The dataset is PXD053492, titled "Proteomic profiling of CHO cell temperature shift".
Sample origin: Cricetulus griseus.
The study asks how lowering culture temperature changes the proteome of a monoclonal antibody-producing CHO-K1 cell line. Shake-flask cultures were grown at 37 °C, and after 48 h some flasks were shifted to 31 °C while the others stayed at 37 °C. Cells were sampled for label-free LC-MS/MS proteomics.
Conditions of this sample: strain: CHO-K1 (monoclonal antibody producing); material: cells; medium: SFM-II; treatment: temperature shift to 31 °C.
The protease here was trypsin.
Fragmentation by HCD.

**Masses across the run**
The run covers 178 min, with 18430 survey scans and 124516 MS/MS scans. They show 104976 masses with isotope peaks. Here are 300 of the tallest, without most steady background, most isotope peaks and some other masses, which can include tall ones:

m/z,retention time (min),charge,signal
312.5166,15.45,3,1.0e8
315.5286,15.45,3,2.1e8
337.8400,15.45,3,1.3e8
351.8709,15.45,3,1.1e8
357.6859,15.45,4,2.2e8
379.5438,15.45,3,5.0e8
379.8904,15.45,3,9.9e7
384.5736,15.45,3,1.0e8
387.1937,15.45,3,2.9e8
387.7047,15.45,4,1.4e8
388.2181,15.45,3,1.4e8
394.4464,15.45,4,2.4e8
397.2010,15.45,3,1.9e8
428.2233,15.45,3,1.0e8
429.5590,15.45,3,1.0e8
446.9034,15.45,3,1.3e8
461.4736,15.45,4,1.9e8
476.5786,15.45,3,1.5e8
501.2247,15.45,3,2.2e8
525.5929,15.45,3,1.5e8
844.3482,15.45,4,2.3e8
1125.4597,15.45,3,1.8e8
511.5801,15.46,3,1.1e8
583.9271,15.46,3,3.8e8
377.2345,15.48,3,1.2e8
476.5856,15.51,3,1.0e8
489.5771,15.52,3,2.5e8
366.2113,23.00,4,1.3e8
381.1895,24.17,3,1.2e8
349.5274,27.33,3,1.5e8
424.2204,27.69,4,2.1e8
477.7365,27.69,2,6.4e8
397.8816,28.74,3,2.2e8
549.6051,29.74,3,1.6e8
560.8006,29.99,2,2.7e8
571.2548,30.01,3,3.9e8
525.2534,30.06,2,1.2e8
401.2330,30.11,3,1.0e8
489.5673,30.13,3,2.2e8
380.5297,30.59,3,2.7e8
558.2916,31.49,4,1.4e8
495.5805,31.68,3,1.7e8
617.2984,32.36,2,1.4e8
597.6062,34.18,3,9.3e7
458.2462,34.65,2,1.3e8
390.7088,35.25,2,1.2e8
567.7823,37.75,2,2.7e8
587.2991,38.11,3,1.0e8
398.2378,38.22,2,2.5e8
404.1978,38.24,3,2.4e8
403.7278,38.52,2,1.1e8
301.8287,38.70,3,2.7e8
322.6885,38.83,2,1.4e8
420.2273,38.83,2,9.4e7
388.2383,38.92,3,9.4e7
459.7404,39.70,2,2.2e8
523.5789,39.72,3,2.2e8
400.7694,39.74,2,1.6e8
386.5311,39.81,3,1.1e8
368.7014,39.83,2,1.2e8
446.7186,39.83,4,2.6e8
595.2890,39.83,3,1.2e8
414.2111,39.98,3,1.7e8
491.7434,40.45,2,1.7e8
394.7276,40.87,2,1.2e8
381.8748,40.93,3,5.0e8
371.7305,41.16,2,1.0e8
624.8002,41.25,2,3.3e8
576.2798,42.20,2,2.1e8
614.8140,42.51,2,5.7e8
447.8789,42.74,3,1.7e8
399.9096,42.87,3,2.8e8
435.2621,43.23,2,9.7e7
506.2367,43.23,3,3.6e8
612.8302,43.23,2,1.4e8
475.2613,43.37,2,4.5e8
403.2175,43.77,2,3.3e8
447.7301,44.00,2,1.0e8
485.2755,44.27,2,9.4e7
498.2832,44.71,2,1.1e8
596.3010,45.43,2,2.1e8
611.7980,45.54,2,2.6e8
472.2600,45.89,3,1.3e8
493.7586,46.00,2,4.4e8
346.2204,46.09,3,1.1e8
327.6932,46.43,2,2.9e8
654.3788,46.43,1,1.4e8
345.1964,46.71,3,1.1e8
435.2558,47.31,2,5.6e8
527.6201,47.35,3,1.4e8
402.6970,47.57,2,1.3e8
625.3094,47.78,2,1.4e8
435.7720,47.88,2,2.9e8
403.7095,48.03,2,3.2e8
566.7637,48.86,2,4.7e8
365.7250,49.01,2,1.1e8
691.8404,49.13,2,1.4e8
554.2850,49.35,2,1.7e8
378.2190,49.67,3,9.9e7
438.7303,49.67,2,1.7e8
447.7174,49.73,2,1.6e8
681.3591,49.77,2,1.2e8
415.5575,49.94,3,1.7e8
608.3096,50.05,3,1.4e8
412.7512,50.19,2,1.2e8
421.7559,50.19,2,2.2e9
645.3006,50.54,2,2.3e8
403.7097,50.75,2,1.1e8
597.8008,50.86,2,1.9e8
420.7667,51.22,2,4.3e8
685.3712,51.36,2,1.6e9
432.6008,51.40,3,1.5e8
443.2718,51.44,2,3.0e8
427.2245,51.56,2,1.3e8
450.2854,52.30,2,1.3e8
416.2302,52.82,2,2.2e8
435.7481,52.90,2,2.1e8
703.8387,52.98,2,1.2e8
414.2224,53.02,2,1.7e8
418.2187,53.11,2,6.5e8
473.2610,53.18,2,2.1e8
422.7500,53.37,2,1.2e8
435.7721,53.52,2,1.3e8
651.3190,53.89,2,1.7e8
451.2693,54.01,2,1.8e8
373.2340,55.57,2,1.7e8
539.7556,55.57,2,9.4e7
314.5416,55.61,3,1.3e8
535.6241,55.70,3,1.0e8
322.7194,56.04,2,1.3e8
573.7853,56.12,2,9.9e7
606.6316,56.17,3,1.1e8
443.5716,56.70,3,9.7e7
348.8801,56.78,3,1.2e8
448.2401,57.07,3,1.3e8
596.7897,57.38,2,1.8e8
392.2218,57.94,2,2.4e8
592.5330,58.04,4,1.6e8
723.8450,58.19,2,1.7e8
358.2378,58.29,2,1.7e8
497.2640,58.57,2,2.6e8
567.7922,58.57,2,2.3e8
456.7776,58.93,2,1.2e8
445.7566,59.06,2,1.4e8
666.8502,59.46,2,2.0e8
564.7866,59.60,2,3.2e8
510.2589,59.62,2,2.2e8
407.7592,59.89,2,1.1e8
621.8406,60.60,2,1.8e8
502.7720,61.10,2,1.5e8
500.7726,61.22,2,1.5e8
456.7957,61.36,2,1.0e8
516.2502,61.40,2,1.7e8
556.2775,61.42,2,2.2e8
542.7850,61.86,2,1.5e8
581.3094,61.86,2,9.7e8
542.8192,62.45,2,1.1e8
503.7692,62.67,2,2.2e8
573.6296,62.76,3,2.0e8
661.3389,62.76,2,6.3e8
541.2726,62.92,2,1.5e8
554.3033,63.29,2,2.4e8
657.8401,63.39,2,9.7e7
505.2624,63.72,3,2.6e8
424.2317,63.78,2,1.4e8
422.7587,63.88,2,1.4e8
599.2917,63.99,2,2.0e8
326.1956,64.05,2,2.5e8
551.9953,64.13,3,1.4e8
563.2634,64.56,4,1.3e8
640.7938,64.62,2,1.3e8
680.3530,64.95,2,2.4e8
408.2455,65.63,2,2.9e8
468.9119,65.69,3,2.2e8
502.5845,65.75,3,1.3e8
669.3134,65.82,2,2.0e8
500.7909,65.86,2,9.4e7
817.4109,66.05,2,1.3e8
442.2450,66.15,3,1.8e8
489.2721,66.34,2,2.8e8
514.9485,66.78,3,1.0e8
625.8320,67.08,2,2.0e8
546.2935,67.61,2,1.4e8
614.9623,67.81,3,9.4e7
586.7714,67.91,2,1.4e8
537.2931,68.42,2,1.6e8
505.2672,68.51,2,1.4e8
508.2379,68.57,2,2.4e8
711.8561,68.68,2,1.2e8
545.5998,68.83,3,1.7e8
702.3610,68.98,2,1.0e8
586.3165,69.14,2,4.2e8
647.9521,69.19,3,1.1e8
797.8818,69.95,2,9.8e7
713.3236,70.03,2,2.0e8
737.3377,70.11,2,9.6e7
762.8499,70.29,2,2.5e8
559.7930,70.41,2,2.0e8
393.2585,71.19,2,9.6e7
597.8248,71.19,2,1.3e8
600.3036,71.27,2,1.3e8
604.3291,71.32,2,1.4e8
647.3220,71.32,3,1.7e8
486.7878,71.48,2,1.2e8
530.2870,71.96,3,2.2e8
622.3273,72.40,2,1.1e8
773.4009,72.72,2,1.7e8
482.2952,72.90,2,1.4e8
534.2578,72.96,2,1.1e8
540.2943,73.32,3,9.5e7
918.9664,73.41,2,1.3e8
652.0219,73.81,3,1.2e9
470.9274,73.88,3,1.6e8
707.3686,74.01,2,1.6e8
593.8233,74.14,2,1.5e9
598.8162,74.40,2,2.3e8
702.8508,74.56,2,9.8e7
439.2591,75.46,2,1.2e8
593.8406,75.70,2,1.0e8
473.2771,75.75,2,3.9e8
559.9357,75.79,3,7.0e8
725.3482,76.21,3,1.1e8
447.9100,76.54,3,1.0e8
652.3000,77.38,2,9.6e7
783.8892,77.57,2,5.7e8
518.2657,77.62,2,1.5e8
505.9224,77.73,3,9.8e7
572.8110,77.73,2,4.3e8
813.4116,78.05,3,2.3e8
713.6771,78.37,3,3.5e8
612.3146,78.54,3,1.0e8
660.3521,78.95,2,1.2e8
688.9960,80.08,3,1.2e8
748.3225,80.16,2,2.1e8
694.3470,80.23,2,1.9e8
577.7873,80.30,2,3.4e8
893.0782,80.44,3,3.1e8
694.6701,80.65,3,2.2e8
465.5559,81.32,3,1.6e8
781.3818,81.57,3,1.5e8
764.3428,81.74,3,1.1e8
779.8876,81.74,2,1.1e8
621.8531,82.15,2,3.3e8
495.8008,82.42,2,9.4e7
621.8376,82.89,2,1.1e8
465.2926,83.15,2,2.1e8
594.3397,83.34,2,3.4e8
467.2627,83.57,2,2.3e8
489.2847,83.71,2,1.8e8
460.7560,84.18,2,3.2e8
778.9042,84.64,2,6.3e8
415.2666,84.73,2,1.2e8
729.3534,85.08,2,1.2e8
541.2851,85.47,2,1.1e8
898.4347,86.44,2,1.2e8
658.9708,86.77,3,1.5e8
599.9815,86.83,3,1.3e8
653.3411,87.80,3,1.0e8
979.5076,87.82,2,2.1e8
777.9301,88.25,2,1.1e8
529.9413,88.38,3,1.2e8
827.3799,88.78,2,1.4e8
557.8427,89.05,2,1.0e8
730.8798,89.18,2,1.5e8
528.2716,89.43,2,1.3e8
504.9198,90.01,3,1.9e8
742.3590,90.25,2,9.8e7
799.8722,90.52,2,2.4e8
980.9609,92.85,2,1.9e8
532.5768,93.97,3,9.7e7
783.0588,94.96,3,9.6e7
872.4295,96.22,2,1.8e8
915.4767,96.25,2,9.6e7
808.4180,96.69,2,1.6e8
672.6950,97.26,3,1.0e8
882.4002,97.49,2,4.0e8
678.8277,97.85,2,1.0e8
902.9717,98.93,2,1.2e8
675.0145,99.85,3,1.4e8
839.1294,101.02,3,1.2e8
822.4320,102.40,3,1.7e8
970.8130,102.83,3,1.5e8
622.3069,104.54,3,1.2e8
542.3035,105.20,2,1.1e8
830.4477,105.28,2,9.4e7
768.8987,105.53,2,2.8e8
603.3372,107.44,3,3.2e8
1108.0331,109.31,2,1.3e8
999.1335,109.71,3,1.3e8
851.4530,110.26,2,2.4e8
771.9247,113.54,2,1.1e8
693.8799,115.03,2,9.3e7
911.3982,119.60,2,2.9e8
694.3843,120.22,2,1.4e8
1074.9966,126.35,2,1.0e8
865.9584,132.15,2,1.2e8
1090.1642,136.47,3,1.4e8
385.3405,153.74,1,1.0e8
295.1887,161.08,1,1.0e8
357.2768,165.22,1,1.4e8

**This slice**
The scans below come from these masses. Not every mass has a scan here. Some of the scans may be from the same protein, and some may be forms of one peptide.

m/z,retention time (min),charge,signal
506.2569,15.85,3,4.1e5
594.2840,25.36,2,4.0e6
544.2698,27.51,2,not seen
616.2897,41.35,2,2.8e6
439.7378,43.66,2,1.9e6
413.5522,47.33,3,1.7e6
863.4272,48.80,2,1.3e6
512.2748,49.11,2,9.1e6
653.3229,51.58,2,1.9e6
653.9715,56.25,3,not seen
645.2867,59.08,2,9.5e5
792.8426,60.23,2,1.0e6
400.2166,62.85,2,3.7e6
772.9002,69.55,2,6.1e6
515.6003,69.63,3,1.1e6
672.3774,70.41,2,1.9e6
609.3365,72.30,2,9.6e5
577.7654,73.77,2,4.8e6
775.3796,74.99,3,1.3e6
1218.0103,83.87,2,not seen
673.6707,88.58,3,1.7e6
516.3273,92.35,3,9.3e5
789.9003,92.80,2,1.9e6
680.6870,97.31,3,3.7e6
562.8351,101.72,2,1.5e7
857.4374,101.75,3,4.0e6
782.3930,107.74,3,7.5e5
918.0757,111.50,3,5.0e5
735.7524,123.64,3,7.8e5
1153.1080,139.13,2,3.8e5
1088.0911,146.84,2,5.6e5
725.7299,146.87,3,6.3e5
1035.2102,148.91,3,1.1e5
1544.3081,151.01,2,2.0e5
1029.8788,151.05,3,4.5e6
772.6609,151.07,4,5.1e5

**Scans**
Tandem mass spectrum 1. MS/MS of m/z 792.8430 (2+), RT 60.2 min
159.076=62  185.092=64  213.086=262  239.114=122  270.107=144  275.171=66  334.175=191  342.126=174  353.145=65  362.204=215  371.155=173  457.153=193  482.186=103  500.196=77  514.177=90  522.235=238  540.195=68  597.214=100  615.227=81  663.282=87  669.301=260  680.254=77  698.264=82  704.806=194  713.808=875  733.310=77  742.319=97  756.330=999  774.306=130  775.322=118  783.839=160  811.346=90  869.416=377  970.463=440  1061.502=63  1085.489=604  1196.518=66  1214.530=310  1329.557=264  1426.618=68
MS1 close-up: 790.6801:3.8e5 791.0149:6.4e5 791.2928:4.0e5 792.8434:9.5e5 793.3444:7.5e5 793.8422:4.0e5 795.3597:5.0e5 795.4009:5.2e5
Identified fragments:
275.171	y(2)
362.204	y(3)
522.235	y(4)
669.301	y(5)
756.330	y(6)
869.416	y(7)
970.463	y(8)
1085.489	y(9)
1214.530	y(10)
1329.557	y(11)
1426.618	y(12)
713.808	y(12)²⁺
742.319	y(13)²⁺
159.076	b(2)
371.155	b(4)
500.196	b(5)
615.227	b(6)
1196.518	y(10)-H2O
704.806	y(12)-H2O²⁺
733.310	y(13)-H2O²⁺
353.145	b(4)-H2O
482.186	b(5)-H2O
597.214	b(6)-H2O
698.264	b(7)-H2O
811.346	b(8)-H2O
783.839	parent-H2O²⁺
185.092	int. PD-CO
213.086	int. PD
270.107	int. GPD
342.126	int. PDE
457.153	int. PDED
Call: TGPDEDTISFC[+57.0215]SQK [0.99]
From: Uncharacterized protein KIAA1522 homolog isoform X2 (Kiaa1522, A0A9J7FCF9)

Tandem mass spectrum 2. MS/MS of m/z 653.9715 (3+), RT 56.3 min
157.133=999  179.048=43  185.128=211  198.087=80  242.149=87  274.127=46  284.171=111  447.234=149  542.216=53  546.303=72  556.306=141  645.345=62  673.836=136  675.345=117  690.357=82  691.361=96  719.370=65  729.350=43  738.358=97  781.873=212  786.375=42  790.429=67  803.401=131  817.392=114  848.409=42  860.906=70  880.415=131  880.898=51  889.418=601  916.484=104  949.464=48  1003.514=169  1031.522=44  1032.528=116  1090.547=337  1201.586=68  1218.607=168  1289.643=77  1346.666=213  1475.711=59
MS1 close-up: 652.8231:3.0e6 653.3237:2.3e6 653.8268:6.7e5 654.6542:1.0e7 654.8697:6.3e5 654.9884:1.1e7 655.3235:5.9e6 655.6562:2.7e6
Identified fragments:
556.306	y(5)
719.370	y(6)
848.409	y(7)
949.464	y(8)
242.149	b(2)
738.358	b(6)
Call: QLEHVMDSATEYPQSPK [0.90]
From: Kinesin-like protein KIF15 (Kif15, A0A8C2QL71)
Apparently also in the isolation window: AIGSASEGAQSSLQEVYHK [z=3] - b(2) 185.128, y(2) 284.171, y(3) 447.234, y(4) 546.303, y(5) 675.345, y(6) 803.401, y(7) 916.484, y(8) 1003.514, y(9) 1090.547, y(10) 1218.607, y(11) 1289.643, y(12) 1346.666, y(13) 1475.711

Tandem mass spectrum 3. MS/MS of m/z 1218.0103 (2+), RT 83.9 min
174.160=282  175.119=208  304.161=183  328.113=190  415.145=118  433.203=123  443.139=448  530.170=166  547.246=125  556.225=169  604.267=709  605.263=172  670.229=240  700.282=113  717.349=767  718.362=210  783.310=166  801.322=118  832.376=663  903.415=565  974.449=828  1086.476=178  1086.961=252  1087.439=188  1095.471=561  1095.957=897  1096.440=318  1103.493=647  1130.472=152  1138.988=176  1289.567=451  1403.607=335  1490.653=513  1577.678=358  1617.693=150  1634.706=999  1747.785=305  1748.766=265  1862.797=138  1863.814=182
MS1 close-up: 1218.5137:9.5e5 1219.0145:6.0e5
Identified fragments:
175.119	y(1)
304.161	y(2)
433.203	y(3)
547.246	y(4)
604.267	y(5)
717.349	y(6)
832.376	y(7)
903.415	y(8)
974.449	y(9)
1103.493	y(10)
1289.567	y(11)
1403.607	y(12)
1490.653	y(13)
1577.678	y(14)
1634.706	y(15)
1747.785	y(16)
1862.797	y(17)
1095.471	y(20)²⁺
1138.988	y(21)²⁺
801.322	b(8)
1086.476	y(10)-NH3
1617.693	y(15)-NH3
1086.961	y(20)-NH3²⁺
1130.472	y(21)-NH3²⁺
670.229	b(7)-H2O
783.310	b(8)-H2O
328.113	int. PDD
415.145	int. SPDD
443.139	int. PDDD
556.225	int. PDDDL
1863.814	y(17) 13C
Call: SASPDDDLGSSNWEAADLGNEER [0.99]
From: Small acidic protein (C3H11orf58, A0A3L7HU95)

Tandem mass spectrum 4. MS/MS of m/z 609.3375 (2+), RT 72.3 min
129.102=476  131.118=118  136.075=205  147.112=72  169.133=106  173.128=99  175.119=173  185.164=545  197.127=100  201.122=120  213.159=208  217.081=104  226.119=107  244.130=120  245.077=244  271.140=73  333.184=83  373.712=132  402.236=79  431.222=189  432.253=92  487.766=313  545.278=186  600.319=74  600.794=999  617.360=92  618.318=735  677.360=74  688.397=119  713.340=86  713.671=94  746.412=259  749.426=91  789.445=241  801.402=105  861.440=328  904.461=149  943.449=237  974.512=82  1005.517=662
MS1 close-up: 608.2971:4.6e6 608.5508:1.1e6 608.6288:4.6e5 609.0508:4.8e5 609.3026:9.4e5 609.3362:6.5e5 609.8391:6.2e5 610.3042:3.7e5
Identified fragments:
175.119	y(1)
617.360	y(5)
688.397	y(6)
789.445	y(7)
1005.517	y(9)
213.159	b(2)
185.164	a(2)
Call: LVTDTAEILSR [0.99]
From: Zinc fingers and homeoboxes protein 2 (Zhx2, G3IPD2)

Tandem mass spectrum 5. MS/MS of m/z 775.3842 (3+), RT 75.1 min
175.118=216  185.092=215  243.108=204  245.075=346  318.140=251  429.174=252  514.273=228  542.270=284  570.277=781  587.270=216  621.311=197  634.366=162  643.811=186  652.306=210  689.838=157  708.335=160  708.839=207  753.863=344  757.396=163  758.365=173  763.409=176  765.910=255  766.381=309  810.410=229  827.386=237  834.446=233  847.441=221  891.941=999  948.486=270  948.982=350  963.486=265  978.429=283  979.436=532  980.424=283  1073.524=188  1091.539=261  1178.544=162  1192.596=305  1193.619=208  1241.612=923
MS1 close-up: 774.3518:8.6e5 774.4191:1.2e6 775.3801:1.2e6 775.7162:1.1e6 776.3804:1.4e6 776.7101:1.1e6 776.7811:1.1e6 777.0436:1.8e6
Identified fragments:
827.386	y(7)
1073.524	y(9)
1241.612	y(11)
621.311	y(11)²⁺
689.838	y(12)²⁺
753.863	y(14)²⁺
810.410	y(15)²⁺
891.941	y(16)²⁺
948.486	y(17)²⁺
429.174	b(4)
948.982	y(17)²⁺ 13C
Call: ADNQIYIAGHPAFVNYSTSQK [0.90]
From: Heterogeneous nuclear ribonucleoprotein L (Hnrnpl, A0A8C2L885)

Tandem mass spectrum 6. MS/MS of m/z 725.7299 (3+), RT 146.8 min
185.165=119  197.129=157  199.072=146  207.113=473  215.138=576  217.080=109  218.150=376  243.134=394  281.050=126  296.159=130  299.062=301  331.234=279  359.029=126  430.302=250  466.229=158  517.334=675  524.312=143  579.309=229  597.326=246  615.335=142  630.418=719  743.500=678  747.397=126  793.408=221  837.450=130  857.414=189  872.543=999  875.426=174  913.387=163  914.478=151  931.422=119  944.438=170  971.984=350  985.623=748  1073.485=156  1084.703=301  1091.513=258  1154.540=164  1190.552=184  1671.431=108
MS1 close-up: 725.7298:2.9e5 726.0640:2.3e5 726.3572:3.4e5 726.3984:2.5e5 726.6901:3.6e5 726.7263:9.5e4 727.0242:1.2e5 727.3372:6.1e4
Identified fragments:
218.150	y(2)
331.234	y(3)
430.302	y(4)
517.334	y(5)
630.418	y(6)
743.500	y(7)
872.543	y(8)
985.623	y(9)
1084.703	y(10)
243.134	b(2)
615.335	b(6)
875.426	b(8)
1190.552	b(11)
296.159	b(3)-H2O
597.326	b(6)-H2O
857.414	b(8)-H2O
944.438	b(9)-H2O
1073.485	b(10)-H2O
215.138	a(2)
199.072	int. ES-H2O
217.080	int. ES
Call: EIASTLMESEVLEILSVLAK [0.99]
From: Protein unc-45 homolog A (Unc45a, A0A9J7FQL1)

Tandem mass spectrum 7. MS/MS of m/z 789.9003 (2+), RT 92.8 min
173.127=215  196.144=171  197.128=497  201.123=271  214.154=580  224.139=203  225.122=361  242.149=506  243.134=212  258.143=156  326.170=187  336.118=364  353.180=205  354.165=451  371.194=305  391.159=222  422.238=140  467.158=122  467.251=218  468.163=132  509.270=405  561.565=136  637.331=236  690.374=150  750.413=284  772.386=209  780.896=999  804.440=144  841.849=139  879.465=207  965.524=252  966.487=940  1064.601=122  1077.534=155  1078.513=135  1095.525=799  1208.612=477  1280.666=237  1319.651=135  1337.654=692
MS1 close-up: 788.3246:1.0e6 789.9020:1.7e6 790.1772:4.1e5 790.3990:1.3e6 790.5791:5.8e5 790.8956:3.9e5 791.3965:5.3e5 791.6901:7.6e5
Identified fragments:
422.238	y(3)
509.270	y(4)
637.331	y(5)
750.413	y(6)
879.465	y(7)
966.487	y(8)
1095.525	y(9)
1208.612	y(10)
1337.654	y(11)
242.149	b(2)
371.194	b(3)
258.143	y(2)-NH3
1078.513	y(9)-NH3
1319.651	y(11)-H2O
224.139	b(2)-H2O
225.122	b(2)-NH3
353.180	b(3)-H2O
354.165	b(3)-NH3
467.251	b(4)-NH3
214.154	a(2)
780.896	parent-H2O²⁺
243.134	int. LE
Call: QLELESELQSFQK [0.99]
From: Kinesin-like protein KIF15 (Kif15, A0A8C2QL71)

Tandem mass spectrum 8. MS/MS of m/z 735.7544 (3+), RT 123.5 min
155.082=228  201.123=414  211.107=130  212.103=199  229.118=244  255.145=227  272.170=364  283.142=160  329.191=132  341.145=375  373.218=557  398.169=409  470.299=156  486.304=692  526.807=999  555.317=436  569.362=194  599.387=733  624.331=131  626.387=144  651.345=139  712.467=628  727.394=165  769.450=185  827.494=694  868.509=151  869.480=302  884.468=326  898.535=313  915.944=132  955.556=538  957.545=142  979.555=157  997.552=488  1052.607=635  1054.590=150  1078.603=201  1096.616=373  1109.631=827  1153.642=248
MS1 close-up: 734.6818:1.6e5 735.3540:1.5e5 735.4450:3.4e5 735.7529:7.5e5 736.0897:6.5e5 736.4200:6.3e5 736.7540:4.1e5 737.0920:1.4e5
Identified fragments:
272.170	y(2)
373.218	y(3)
486.304	y(4)
599.387	y(5)
712.467	y(6)
827.494	y(7)
898.535	y(8)
955.556	y(9)
1052.607	y(10)
526.807	y(10)²⁺
1109.631	y(11)
555.317	y(11)²⁺
229.118	b(2)
884.468	b(8)
997.552	b(9)
1096.616	b(10)
1153.642	b(11)
255.145	y(2)-NH3
211.107	b(2)-H2O
1078.603	b(10)-H2O
201.123	a(2)
155.082	int. GP
212.103	int. GPG
341.145	int. PGAD
Call: EVEGLKDLLVGPGADLLLTPR [0.99]
From: Rho guanine nucleotide exchange factor 2 (Arhgef2, G3HGA3)

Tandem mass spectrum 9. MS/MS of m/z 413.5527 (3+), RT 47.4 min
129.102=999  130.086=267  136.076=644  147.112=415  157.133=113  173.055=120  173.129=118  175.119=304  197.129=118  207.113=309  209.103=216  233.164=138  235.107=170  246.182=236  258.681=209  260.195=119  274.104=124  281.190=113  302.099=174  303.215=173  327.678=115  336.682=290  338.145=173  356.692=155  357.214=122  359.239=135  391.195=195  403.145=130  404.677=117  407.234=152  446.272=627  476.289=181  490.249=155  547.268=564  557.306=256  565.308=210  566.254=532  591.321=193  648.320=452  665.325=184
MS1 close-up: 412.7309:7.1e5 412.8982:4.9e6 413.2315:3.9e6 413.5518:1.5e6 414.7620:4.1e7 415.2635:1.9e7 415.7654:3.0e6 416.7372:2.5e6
Identified fragments:
175.119	y(1)
359.239	y(3)
446.272	y(4)
209.103	b(2)
338.145	b(3)
566.254	b(5)
665.325	b(6)
557.306	y(5)-NH3
Call: AHEIDVQSIAR [0.99]
From: Kinesin-like protein KIF15 (Kif15, A0A8C2QL71)

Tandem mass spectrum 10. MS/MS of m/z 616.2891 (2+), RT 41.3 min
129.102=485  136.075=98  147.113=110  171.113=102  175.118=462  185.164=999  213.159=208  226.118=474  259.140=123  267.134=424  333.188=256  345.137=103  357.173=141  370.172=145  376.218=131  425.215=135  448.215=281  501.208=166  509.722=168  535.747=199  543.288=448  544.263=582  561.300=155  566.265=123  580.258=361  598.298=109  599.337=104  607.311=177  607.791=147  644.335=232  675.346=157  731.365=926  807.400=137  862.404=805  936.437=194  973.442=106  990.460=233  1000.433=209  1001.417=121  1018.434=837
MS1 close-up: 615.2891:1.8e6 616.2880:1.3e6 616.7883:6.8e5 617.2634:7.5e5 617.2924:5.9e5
Identified fragments:
175.118	y(1)
543.288	y(5)
644.335	y(6)
731.365	y(7)
862.404	y(8)
990.460	y(9)
544.263	y(10)²⁺
370.172	b(4)
501.208	b(5)
973.442	y(9)-NH3
535.747	y(10)-NH3²⁺
Call: SGPQMSTPVGDR [0.99]
From: Uncharacterized protein KIAA1522 homolog isoform X2 (Kiaa1522, A0A9J7FCF9)

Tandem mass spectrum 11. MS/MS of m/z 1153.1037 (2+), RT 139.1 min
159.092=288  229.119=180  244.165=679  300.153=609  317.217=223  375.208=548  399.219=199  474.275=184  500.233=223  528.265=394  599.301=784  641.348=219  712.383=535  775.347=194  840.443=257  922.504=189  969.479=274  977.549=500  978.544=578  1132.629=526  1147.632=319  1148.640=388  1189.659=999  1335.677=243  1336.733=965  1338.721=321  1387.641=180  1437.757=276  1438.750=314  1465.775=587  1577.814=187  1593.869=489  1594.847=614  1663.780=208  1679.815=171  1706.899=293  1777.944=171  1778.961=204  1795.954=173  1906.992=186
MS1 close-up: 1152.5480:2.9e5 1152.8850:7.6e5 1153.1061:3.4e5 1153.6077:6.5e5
Identified fragments:
244.165	y(2)
375.208	y(3)
474.275	y(4)
922.504	y(8)
1132.629	y(10)
1189.659	y(11)
1336.733	y(12)
1465.775	y(13)
1706.899	y(15)
1777.944	y(16)
1906.992	y(17)
300.153	b(3)
399.219	b(4)
528.265	b(5)
599.301	b(6)
712.383	b(7)
840.443	b(8)
969.479	b(9)
229.119	int. DL
1778.961	y(16) 13C
Call: ADLVEALQEFGPISYVVVMPK [0.99]
From: Heterogeneous nuclear ribonucleoprotein L (Hnrnpl, A0A8C2L885)

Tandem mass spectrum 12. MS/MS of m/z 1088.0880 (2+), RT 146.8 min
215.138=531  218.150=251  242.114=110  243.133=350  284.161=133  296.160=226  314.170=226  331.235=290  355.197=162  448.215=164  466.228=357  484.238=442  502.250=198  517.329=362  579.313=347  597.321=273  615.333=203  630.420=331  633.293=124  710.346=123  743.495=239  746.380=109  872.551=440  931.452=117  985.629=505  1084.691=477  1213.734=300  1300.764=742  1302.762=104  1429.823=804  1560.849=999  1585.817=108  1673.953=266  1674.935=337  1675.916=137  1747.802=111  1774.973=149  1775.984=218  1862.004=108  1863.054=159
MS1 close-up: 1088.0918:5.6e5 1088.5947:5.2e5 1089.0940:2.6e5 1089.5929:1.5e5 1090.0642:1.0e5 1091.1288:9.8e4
The same neutral mass as scan 6, in a different charge state and at about the same time. Shared peaks include scan 6's y(2), y(3), y(5), y(6), y(7), y(8), y(9) and y(10).
Identified fragments:
218.150	y(2)
331.235	y(3)
517.329	y(5)
630.420	y(6)
743.495	y(7)
872.551	y(8)
985.629	y(9)
1084.691	y(10)
1213.734	y(11)
1300.764	y(12)
1429.823	y(13)
1560.849	y(14)
1673.953	y(15)
1774.973	y(16)
1862.004	y(17)
243.133	b(2)
314.170	b(3)
502.250	b(5)
615.333	b(6)
746.380	b(7)
296.160	b(3)-H2O
484.238	b(5)-H2O
597.321	b(6)-H2O
215.138	a(2)
1775.984	y(16) 13C
Call: EIASTLMESEVLEILSVLAK [0.99]
From: Protein unc-45 homolog A (Unc45a, A0A9J7FQL1)

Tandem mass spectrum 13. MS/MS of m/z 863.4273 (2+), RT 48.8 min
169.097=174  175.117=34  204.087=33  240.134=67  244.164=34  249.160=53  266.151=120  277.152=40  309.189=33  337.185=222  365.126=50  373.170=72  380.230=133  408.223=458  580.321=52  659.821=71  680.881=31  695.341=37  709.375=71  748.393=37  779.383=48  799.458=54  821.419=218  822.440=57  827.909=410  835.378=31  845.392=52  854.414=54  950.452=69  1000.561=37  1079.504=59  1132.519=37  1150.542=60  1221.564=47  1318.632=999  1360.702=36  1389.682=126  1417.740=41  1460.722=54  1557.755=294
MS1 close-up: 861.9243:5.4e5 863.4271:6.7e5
Identified fragments:
175.117	y(1)
580.321	y(6)
821.419	y(9)
950.452	y(10)
1079.504	y(11)
1150.542	y(12)
1221.564	y(13)
1318.632	y(14)
659.821	y(14)²⁺
1389.682	y(15)
695.341	y(15)²⁺
1460.722	y(16)
1557.755	y(17)
779.383	y(17)²⁺
827.909	y(18)²⁺
169.097	b(2)
266.151	b(3)
337.185	b(4)
408.223	b(5)
1132.519	y(12)-H2O
309.189	a(4)
380.230	a(5)
854.414	parent-H2O²⁺
240.134	int. PAA
Call: APPAAPAAEEPGSPGGPPR [0.99]
From: Uncharacterized protein KIAA1522 homolog isoform X2 (Kiaa1522, A0A9J7FCF9)

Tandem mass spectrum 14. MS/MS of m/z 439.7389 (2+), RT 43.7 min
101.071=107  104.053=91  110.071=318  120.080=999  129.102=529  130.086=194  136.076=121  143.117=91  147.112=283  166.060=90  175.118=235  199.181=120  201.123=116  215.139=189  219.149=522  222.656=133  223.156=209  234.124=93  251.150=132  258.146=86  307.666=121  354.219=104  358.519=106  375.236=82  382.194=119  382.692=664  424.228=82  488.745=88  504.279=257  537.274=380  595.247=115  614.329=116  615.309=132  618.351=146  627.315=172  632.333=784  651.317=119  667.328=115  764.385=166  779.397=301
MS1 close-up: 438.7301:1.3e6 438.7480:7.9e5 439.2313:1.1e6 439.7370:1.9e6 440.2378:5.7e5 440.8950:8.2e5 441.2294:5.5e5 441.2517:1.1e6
Identified fragments:
175.118	y(1)
375.236	y(3)
504.279	y(4)
632.333	y(5)
779.397	y(6)
614.329	y(5)-H2O
615.309	y(5)-NH3
307.666	y(5)-H2O²⁺
219.149	a(2)
201.123	int. SL
101.071	imm. Q
120.080	imm. F
Call: VFQESLR [0.70]; or VFQESIR [0.30]
Leucine and isoleucine cannot be told apart here.
From: Protein unc-45 homolog A (Unc45a, A0A9J7FQL1)

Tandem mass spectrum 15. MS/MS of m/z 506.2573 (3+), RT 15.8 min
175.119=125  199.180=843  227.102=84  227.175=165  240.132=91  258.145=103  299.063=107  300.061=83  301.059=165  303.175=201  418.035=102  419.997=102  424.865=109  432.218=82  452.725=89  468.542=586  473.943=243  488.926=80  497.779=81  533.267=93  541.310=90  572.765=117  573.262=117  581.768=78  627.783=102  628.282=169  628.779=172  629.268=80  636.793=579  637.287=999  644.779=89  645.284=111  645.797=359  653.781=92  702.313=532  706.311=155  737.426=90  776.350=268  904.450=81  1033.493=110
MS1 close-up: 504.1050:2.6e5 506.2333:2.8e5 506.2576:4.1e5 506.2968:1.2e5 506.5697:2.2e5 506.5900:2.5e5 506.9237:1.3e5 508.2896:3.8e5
Identified fragments:
175.119	y(1)
303.175	y(2)
432.218	y(3)
533.267	y(4)
776.350	y(6)
904.450	y(7)
452.725	y(7)²⁺
1033.493	y(8)
581.768	y(9)²⁺
645.797	y(10)²⁺
227.175	b(2)
572.765	y(9)-H2O²⁺
573.262	y(9)-NH3²⁺
636.793	y(10)-H2O²⁺
637.287	y(10)-NH3²⁺
199.180	a(2)
240.132	int. EK-H2O
258.145	int. EK
Call: LIQEEKENTEQR [0.99]
From: Liprin-alpha-1 isoform X1 (Ppfia1, A0A9J7JI98)

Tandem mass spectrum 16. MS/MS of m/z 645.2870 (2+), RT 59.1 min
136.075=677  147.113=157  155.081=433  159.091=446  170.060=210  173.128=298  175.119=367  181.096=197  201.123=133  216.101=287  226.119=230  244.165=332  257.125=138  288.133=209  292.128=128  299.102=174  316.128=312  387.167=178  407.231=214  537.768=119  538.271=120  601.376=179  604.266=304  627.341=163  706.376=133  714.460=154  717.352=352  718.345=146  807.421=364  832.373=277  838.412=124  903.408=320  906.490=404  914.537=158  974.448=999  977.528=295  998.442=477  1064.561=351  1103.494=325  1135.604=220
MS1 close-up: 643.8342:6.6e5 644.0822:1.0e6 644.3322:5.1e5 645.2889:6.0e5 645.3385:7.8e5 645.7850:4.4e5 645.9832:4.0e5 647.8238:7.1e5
Against scan 3, this peptide measures about 1145.45 Da lighter. The peaks in common include that scan's y(1), y(5), y(6), y(7), y(8), y(9) and y(10).
Identified fragments:
175.119	y(1)
604.266	y(5)
717.352	y(6)
832.373	y(7)
903.408	y(8)
974.448	y(9)
1103.494	y(10)
316.128	b(2)
387.167	b(3)
288.133	a(2)
159.091	imm. W
Call: WEAADLGNEER [0.99]
From: Small acidic protein (C3H11orf58, A0A3L7HU95)

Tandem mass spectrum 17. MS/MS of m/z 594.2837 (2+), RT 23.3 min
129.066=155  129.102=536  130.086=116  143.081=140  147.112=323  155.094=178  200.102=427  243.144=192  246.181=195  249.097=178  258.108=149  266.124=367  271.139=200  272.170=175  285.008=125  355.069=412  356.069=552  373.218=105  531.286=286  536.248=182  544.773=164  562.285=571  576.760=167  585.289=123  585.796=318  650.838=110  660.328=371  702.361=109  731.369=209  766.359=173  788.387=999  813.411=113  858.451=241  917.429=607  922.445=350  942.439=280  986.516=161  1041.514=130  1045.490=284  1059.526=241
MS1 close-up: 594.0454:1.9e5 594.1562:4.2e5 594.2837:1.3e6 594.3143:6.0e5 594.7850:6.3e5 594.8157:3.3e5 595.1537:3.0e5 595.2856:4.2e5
Identified fragments:
272.170	y(2)
373.218	y(3)
531.286	y(5)
660.328	y(6)
731.369	y(7)
788.387	y(8)
917.429	y(9)
1045.490	y(11)
143.081	b(2)
200.102	b(3)
271.139	b(4)
243.144	a(4)
258.108	int. GAE
Call: AAGAEGAESATPR [0.99]
From: Uncharacterized protein KIAA1522 homolog isoform X2 (Kiaa1522, A0A9J7FCF9)

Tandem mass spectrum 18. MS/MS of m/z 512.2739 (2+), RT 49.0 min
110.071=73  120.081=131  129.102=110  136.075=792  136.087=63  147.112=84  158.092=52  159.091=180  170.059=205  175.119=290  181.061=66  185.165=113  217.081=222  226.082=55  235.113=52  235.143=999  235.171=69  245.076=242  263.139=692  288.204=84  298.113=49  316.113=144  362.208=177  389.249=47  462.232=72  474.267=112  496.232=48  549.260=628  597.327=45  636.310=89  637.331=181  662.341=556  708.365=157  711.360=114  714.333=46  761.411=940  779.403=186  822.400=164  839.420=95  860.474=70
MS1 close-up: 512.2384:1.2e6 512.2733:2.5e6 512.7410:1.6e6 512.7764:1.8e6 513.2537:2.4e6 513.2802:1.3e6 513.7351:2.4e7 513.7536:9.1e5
Identified fragments:
175.119	y(1)
462.232	y(4)
549.260	y(5)
662.341	y(6)
761.411	y(7)
860.474	y(8)
263.139	b(2)
362.208	b(3)
158.092	y(1)-NH3
235.143	a(2)
136.075	imm. Y
Call: YVVISTADR [0.99]
From: Basigin (BSG, Q99PA3)
Apparently also in the isolation window: DEAAYGELR [z=2] - b(2) 245.076, y(2) 288.204, b(3) 316.113, y(4) 474.267, y(5) 637.331, y(6) 708.365, y(7) 779.403

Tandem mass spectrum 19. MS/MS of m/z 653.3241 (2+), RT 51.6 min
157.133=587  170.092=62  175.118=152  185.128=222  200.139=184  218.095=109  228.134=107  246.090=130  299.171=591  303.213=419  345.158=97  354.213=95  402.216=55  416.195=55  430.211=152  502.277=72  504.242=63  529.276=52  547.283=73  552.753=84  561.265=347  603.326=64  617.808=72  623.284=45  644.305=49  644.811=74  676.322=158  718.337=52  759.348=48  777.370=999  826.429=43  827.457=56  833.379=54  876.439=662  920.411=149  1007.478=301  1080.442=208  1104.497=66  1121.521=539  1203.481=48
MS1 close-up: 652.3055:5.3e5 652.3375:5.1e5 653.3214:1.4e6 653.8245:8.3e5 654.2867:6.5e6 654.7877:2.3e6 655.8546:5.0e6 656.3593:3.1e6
Identified fragments: none made
Call: unknown

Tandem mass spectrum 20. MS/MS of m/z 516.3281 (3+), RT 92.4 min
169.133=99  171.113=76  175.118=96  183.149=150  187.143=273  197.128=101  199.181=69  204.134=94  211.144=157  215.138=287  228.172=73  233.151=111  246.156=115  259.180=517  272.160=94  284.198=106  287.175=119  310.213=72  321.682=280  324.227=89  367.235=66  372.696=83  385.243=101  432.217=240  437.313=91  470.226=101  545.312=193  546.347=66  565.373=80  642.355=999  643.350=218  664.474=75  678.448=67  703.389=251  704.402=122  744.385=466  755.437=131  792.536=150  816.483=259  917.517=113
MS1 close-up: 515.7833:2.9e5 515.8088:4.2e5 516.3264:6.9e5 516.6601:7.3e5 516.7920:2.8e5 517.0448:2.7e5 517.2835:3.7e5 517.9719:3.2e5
Identified fragments:
175.118	y(1)
246.156	y(2)
432.217	y(4)
545.312	y(5)
642.355	y(6)
321.682	y(6)²⁺
755.437	y(7)
228.172	b(2)
664.474	b(6)
792.536	b(7)
211.144	b(2)-NH3
324.227	b(6)-NH3²⁺
437.313	int. PLLL
565.373	int. PLLLQ
Call: VKPLLLQLPIGEAR [0.99]
From: Ribosome-releasing factor 2, mitochondrial (Gfm2, A0A8C2MXE8)

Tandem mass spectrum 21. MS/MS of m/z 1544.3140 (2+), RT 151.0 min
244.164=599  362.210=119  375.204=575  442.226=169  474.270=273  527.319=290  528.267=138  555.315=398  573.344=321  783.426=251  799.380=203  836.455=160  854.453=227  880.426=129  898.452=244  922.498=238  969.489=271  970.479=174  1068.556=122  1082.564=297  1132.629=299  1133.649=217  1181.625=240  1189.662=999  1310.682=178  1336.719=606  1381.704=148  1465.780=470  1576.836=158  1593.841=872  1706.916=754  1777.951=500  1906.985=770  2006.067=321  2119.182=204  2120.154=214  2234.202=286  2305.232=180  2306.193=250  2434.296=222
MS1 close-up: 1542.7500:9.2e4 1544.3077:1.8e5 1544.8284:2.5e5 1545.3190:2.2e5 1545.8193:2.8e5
Compared with scan 11, the neutral mass is about 782.42 Da heavier. Recurring here: that scan's y(8), y(10), y(11), y(12), y(13), y(15), y(16) and y(17). Shifted by that mass: that scan's b(3) to 1082.564 (b(11) here), b(4) to 1181.625 (b(12) here), b(5) to 1310.682 (b(13) here), b(6) to 1381.704 (b(14) here).
Identified fragments:
244.164	y(2)
375.204	y(3)
474.270	y(4)
573.344	y(5)
922.498	y(8)
1132.629	y(10)
1189.662	y(11)
1336.719	y(12)
1465.780	y(13)
1593.841	y(14)
1706.916	y(15)
1777.951	y(16)
1906.985	y(17)
2006.067	y(18)
2119.182	y(19)
2234.202	y(20)
2305.232	y(21)
2434.296	y(22)
555.315	b(6)
783.426	b(8)
854.453	b(9)
969.489	b(10)
1082.564	b(11)
1181.625	b(12)
1310.682	b(13)
1381.704	b(14)
1576.836	y(14)-NH3
836.455	b(9)-H2O
527.319	a(6)
362.210	int. YVV
442.226	int. EALQ
Call: GLIDGVVEADLVEALQEFGPISYVVVMPK [0.99]
From: Heterogeneous nuclear ribonucleoprotein L (Hnrnpl, A0A8C2L885)

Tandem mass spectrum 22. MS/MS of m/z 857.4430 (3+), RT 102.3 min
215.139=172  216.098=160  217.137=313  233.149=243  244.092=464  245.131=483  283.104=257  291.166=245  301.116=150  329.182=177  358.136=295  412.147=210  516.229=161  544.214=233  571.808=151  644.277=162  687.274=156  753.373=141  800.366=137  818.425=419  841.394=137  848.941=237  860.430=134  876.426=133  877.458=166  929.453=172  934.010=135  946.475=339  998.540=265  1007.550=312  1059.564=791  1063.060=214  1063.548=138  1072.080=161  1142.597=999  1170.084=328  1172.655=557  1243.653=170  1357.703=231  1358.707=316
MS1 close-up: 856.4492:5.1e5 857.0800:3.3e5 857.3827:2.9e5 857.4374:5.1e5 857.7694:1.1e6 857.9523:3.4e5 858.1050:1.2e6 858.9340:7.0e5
Identified fragments:
818.425	y(7)
946.475	y(8)
1059.564	y(9)
1172.655	y(10)
1358.707	y(11)
929.453	y(8)-NH3
215.139	a(2)
329.182	int. LQS
358.136	int. DQN
544.214	int. DQNW
Call: LESQQLRDQNWLLQSQLDEVK [0.90]
From: Kinesin-like protein KIF15 (Kif15, A0A8C2QL71)

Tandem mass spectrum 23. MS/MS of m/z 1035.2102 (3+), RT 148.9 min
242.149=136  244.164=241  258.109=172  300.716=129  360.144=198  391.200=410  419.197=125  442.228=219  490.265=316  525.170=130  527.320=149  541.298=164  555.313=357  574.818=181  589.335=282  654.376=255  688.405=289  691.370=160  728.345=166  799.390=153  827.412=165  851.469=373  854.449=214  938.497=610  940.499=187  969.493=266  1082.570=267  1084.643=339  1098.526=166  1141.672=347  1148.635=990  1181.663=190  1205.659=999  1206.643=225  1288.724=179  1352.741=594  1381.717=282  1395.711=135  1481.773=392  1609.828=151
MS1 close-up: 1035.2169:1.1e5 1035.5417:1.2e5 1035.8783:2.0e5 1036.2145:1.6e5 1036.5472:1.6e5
Against scan 21, this peptide measures about 16.00 Da heavier. Shared peaks include that scan's b(6), b(9), b(10), b(11), b(14) and y(2). Shifted by that mass: that scan's y(3) to 391.200, y(4) to 490.265, y(5) to 589.335, y(8) to 938.497, y(10) to 1148.635.
Identified fragments:
244.164	y(2)
391.200	y(3)
490.265	y(4)
589.335	y(5)
688.405	y(6)
851.469	y(7)
938.497	y(8)
1148.635	y(10)
574.818	y(10)²⁺
1205.659	y(11)
1352.741	y(12)
1481.773	y(13)
1609.828	y(14)
555.313	b(6)
654.376	b(7)
854.449	b(9)
969.493	b(10)
1082.570	b(11)
1381.717	b(14)
1084.643	y(10)-CH4SO
1288.724	y(12)-CH4SO
527.320	a(6)
242.149	int. LQ
258.109	int. QE
442.228	int. EALQ
Call: GLIDGVVEADLVEALQEFGPISYVVVM[+15.9949]PK [0.99]
From: Heterogeneous nuclear ribonucleoprotein L (Hnrnpl, A0A8C2L885)

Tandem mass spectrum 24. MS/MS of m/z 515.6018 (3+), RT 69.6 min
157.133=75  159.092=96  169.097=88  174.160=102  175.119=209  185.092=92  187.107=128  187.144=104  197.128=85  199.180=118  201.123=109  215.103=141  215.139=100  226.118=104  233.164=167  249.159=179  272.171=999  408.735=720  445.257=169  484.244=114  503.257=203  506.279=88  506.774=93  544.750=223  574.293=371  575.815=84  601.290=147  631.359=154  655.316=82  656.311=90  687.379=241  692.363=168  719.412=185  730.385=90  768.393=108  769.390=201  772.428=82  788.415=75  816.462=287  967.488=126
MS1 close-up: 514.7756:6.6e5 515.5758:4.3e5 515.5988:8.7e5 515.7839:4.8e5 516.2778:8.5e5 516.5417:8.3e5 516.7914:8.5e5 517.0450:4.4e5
Identified fragments:
175.119	y(1)
503.257	y(4)
574.293	y(5)
687.379	y(6)
Call: NTIEETGILAEQAR [0.90]
From: Laminin subunit gamma-1 (Lamc1, A0A8C2LYC0)

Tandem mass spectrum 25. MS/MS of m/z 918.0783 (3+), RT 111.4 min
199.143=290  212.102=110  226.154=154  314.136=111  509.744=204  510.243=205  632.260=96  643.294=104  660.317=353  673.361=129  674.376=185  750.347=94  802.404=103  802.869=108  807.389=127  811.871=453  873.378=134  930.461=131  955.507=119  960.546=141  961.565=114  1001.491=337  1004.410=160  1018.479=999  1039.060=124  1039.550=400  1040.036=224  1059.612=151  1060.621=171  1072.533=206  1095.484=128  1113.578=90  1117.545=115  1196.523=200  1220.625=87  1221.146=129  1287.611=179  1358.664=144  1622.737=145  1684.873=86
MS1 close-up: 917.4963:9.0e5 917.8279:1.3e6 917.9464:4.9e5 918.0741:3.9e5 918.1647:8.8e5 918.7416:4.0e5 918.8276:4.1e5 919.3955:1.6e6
Identified fragments:
673.361	y(6)
802.404	y(7)
930.461	y(8)
1001.491	y(9)
1072.533	y(10)
1287.611	y(12)
1358.664	y(13)
873.378	b(8)
1004.410	b(9)
Call: QQVAEADMMMAGMASQAAQEAELNAR [0.90]
From: Laminin subunit gamma-1 (Lamc1, A0A8C2LYC0)
Apparently also in the isolation window: VVITNFPAPKPLDIQVPNFPADETK [z=3] - b(2) 199.143, y(6) 660.317, y(7) 807.389, y(9) 1018.479, y(10) 1117.545

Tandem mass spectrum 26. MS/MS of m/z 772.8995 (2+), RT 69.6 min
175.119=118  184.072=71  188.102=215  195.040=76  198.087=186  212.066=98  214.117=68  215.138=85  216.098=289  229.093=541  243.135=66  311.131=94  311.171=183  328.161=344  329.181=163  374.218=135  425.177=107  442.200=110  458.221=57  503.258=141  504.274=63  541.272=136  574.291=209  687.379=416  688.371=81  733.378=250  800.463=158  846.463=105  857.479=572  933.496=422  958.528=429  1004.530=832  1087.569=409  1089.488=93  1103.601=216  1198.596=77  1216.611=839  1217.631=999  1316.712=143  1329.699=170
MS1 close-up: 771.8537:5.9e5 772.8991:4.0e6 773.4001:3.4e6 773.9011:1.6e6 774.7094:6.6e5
The same neutral mass as scan 24, at another charge and at about the same time. Recurring here: scan 24's y(1), y(4), y(5) and y(6).
Identified fragments:
175.119	y(1)
374.218	y(3)
503.258	y(4)
574.291	y(5)
687.379	y(6)
800.463	y(7)
857.479	y(8)
958.528	y(9)
1087.569	y(10)
1216.611	y(11)
1329.699	y(12)
216.098	b(2)
329.181	b(3)
458.221	b(4)
1198.596	y(11)-H2O
198.087	b(2)-H2O
311.171	b(3)-H2O
188.102	a(2)
215.138	int. TI
243.135	int. IE
Call: NTIEETGILAEQAR [0.99]
From: Laminin subunit gamma-1 (Lamc1, A0A8C2LYC0)

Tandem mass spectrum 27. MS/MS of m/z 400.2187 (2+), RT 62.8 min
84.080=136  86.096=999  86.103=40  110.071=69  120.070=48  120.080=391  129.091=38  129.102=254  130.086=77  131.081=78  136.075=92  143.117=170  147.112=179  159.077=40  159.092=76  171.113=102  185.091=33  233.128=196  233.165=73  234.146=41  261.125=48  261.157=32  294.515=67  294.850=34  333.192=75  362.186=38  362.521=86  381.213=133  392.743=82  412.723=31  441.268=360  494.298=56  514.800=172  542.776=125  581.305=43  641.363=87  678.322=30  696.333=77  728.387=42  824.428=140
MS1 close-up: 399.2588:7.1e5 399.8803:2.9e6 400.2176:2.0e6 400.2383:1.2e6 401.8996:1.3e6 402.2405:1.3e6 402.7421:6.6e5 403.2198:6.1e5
Identified fragments:
147.112	y(1)
234.146	y(2)
381.213	y(3)
494.298	y(4)
641.363	y(5)
728.387	y(6)
159.077	b(2)
129.102	y(1)-H2O
130.086	y(1)-NH3
131.081	a(2)
233.165	int. FI-CO
261.157	int. FI
84.080	imm. K-NH3
86.096	imm. L/I
120.080	imm. F
Call: ASFIFSK [0.99]
From: Uncharacterized protein KIAA1522 homolog isoform X2 (Kiaa1522, A0A9J7FCF9)

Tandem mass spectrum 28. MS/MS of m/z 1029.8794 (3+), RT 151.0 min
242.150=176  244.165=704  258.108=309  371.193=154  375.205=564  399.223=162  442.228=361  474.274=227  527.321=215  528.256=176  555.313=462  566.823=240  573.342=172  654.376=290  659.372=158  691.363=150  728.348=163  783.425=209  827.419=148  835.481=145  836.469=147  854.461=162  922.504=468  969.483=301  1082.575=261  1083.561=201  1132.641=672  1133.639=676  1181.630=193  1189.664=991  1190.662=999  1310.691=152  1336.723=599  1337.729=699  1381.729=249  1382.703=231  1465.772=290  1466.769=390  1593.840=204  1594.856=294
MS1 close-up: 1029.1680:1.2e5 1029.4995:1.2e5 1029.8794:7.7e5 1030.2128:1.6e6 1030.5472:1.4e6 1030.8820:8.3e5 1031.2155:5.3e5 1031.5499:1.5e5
The same neutral mass as scan 21, in a different charge state and at about the same time. Shared peaks include scan 21's y(4), y(5), y(8), y(10), y(11), y(12), y(13) and y(14).
Identified fragments:
244.165	y(2)
375.205	y(3)
474.274	y(4)
573.342	y(5)
835.481	y(7)
922.504	y(8)
1132.641	y(10)
566.823	y(10)²⁺
1189.664	y(11)
1336.723	y(12)
1465.772	y(13)
1593.840	y(14)
399.223	b(4)
555.313	b(6)
654.376	b(7)
783.425	b(8)
854.461	b(9)
969.483	b(10)
1082.575	b(11)
1181.630	b(12)
1310.691	b(13)
1381.729	b(14)
527.321	a(6)
242.150	int. LQ
258.108	int. QE
371.193	int. LQE
442.228	int. EALQ
659.372	int. PISYVV
1133.639	y(10) 13C
1190.662	y(11) 13C
1337.729	y(12) 13C
1466.769	y(13) 13C
1594.856	y(14) 13C
Call: GLIDGVVEADLVEALQEFGPISYVVVMPK [0.99]
From: Heterogeneous nuclear ribonucleoprotein L (Hnrnpl, A0A8C2L885)

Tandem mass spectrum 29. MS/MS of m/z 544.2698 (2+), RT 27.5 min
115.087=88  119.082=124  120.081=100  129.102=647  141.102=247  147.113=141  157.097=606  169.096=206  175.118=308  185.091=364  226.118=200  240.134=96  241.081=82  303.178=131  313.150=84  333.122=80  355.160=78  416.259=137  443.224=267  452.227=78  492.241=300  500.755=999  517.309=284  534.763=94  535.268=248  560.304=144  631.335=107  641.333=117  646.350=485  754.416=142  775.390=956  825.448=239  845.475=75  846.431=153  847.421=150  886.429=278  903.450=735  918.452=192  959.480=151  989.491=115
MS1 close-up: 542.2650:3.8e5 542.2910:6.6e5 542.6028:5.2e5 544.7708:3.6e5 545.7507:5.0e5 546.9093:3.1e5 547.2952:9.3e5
Identified fragments:
175.118	y(1)
303.178	y(2)
416.259	y(3)
517.309	y(4)
646.350	y(5)
775.390	y(6)
903.450	y(7)
452.227	y(7)²⁺
500.755	y(8)²⁺
185.091	b(2)
313.150	b(3)
886.429	y(7)-NH3
443.224	y(7)-H2O²⁺
492.241	y(8)-NH3²⁺
157.097	a(2)
535.268	parent-H2O²⁺
226.118	int. PQ
355.160	int. PQE
Call: SPQEETLQR [0.99]
From: Rho guanine nucleotide exchange factor 2 (Arhgef2, G3HGA3)

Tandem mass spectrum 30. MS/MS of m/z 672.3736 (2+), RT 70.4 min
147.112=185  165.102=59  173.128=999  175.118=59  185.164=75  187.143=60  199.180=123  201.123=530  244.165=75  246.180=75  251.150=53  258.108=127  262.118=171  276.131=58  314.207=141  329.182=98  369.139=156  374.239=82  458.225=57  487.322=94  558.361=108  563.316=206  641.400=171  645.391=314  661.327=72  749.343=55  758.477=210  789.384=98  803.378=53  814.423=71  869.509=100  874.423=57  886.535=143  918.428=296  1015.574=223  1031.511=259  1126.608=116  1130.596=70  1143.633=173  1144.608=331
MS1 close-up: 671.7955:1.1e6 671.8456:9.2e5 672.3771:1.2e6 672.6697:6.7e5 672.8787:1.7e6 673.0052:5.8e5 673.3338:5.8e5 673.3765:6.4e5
Identified fragments:
147.112	y(1)
246.180	y(2)
374.239	y(3)
487.322	y(4)
558.361	y(5)
645.391	y(6)
758.477	y(7)
886.535	y(8)
1015.574	y(9)
1143.633	y(10)
201.123	b(2)
329.182	b(3)
458.225	b(4)
869.509	y(8)-NH3
1126.608	y(10)-NH3
563.316	y(10)-H2O²⁺
173.128	a(2)
258.108	int. QE
Call: TVQEQLSALQVK [0.99]
From: Kinesin-like protein KIF15 (Kif15, A0A8C2QL71)
Apparently also in the isolation window: TVIIEQSWGSPK [z=2] - y(2) 244.165, b(3) 314.207, y(6) 661.327, y(7) 789.384, y(8) 918.428, y(9) 1031.511

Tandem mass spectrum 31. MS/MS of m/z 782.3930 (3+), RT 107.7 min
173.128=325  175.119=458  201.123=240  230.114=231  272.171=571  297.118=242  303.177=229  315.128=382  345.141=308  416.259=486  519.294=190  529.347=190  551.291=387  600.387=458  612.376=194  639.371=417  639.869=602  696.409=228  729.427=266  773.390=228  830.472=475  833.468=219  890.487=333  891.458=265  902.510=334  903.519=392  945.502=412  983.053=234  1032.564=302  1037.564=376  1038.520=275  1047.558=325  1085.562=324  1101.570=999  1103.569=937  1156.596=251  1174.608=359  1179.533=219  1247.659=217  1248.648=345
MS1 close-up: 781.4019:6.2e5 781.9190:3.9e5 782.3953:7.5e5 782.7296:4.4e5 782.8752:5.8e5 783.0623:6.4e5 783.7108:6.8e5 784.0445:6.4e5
Identified fragments:
175.119	y(1)
303.177	y(2)
416.259	y(3)
529.347	y(4)
600.387	y(5)
729.427	y(6)
830.472	y(7)
945.502	y(8)
1103.569	y(10)
1174.608	y(11)
612.376	b(6)
1085.562	y(10)-H2O
1156.596	y(11)-H2O
230.114	int. AGT
345.141	int. AGTD
Call: VSLQALEAETEAGTDTEAILQR [0.99]
From: Uncharacterized protein KIAA1522 homolog isoform X2 (Kiaa1522, A0A9J7FCF9)

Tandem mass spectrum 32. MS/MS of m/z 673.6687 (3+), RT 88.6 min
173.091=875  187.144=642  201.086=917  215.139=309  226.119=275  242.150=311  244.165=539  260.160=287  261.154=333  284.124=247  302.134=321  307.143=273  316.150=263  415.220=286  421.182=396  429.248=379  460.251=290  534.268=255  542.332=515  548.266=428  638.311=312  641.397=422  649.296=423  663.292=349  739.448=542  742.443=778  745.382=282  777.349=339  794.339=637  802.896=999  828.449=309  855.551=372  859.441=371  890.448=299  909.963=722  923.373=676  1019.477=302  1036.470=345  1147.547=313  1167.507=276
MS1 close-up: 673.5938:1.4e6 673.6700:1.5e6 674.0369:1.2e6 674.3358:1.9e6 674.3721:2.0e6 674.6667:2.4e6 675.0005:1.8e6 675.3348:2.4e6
Identified fragments:
307.143	y(2)
421.182	y(3)
534.268	y(4)
649.296	y(5)
777.349	y(6)
890.448	y(7)
1019.477	y(8)
1147.547	y(9)
638.311	y(10)²⁺
745.382	y(12)²⁺
802.896	y(13)²⁺
859.441	y(14)²⁺
909.963	y(15)²⁺
201.086	b(2)
302.134	b(3)
415.220	b(4)
316.150	y(5)-H2O²⁺
284.124	b(3)-H2O
173.091	a(2)
187.144	int. TI-CO
215.139	int. TI
242.150	int. LQ
Call: AETIDTLKQELQDINC[+57.0215]K [0.99]
From: Kinesin-like protein KIF15 (Kif15, A0A8C2QL71)

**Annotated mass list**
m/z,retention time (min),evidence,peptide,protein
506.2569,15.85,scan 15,LIQEEKENTEQR,Ppfia1
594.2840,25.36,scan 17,AAGAEGAESATPR,Uncharacterized protein KIAA1522 homolog isoform X2 (A0A9J7FCF9)
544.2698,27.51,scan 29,SPQEETLQR,Arhgef2
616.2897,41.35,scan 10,SGPQMSTPVGDR,Uncharacterized protein KIAA1522 homolog isoform X2 (A0A9J7FCF9)
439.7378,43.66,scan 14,VFQESLR (I or L uncertain),Unc45a
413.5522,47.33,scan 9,AHEIDVQSIAR,Kif15
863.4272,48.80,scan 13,APPAAPAAEEPGSPGGPPR,Uncharacterized protein KIAA1522 homolog isoform X2 (A0A9J7FCF9)
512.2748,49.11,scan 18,YVVISTADR,BSG
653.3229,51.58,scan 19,no label,-
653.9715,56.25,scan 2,QLEHVMDSATEYPQSPK,Kif15
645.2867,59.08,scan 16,WEAADLGNEER,C3H11orf58
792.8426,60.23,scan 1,TGPDEDTISFC[+57.0215]SQK,Uncharacterized protein KIAA1522 homolog isoform X2 (A0A9J7FCF9)
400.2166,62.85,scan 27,ASFIFSK,Uncharacterized protein KIAA1522 homolog isoform X2 (A0A9J7FCF9)
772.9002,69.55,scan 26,NTIEETGILAEQAR,Lamc1
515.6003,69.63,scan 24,NTIEETGILAEQAR,Lamc1
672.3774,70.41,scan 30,TVQEQLSALQVK,Kif15
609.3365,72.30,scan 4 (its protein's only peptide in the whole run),LVTDTAEILSR,Zhx2 (rests on one peptide)
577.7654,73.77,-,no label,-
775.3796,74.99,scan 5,ADNQIYIAGHPAFVNYSTSQK,Hnrnpl
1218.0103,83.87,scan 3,SASPDDDLGSSNWEAADLGNEER,C3H11orf58
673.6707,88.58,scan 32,AETIDTLKQELQDINC[+57.0215]K,Kif15
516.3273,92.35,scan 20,VKPLLLQLPIGEAR,Gfm2
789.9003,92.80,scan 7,QLELESELQSFQK,Kif15
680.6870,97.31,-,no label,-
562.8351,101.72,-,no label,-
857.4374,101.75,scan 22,LESQQLRDQNWLLQSQLDEVK,Kif15
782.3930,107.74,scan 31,VSLQALEAETEAGTDTEAILQR,Uncharacterized protein KIAA1522 homolog isoform X2 (A0A9J7FCF9)
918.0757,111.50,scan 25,QQVAEADMMMAGMASQAAQEAELNAR,Lamc1
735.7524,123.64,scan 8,EVEGLKDLLVGPGADLLLTPR,Arhgef2
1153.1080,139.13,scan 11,ADLVEALQEFGPISYVVVMPK,Hnrnpl
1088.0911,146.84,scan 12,EIASTLMESEVLEILSVLAK,Unc45a
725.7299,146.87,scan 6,EIASTLMESEVLEILSVLAK,Unc45a
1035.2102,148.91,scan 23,GLIDGVVEADLVEALQEFGPISYVVVM[+15.9949]PK,Hnrnpl
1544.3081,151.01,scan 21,GLIDGVVEADLVEALQEFGPISYVVVMPK,Hnrnpl
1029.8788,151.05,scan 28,GLIDGVVEADLVEALQEFGPISYVVVMPK,Hnrnpl
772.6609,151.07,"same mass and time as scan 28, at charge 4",GLIDGVVEADLVEALQEFGPISYVVVMPK,Hnrnpl

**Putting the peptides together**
- Scans 1, 10, 13, 17, 27 and 31: 6 peptides of Uncharacterized protein KIAA1522 homolog isoform X2 (Kiaa1522, A0A9J7FCF9). These scans cover residues 5-23, 47-59, 155-168, 270-291, 643-654 and 965-971 of its 1081 residues.
- Scans 2, 7, 9, 22, 30 and 32: 6 peptides of Kinesin-like protein KIF15 (Kif15, A0A8C2QL71). These scans cover residues 536-546, 613-625, 721-732, 1002-1018, 1127-1143 and 1206-1226 of its 1389 residues.
- Scans 3 and 16: 2 peptides of Small acidic protein (C3H11orf58, A0A3L7HU95). These scans cover residues 15-37 of its 181 residues.
- Scans 5, 11, 21, 23 and 28: 3 peptides of Heterogeneous nuclear ribonucleoprotein L (Hnrnpl, A0A8C2L885). These scans cover residues 106-134 and 156-176 of its 625 residues.
- Scans 6, 12 and 14: 2 peptides of Protein unc-45 homolog A (Unc45a, A0A9J7FQL1). These scans cover residues 169-175 and 937-956 of its 986 residues.
- Scans 8 and 29: 2 peptides of Rho guanine nucleotide exchange factor 2 (Arhgef2, G3HGA3). These scans cover residues 707-727 and 778-786 of its 1031 residues.
- Scans 24, 25 and 26: 2 peptides of Laminin subunit gamma-1 (Lamc1, A0A8C2LYC0). These scans cover residues 1120-1133 and 1477-1502 of its 1607 residues.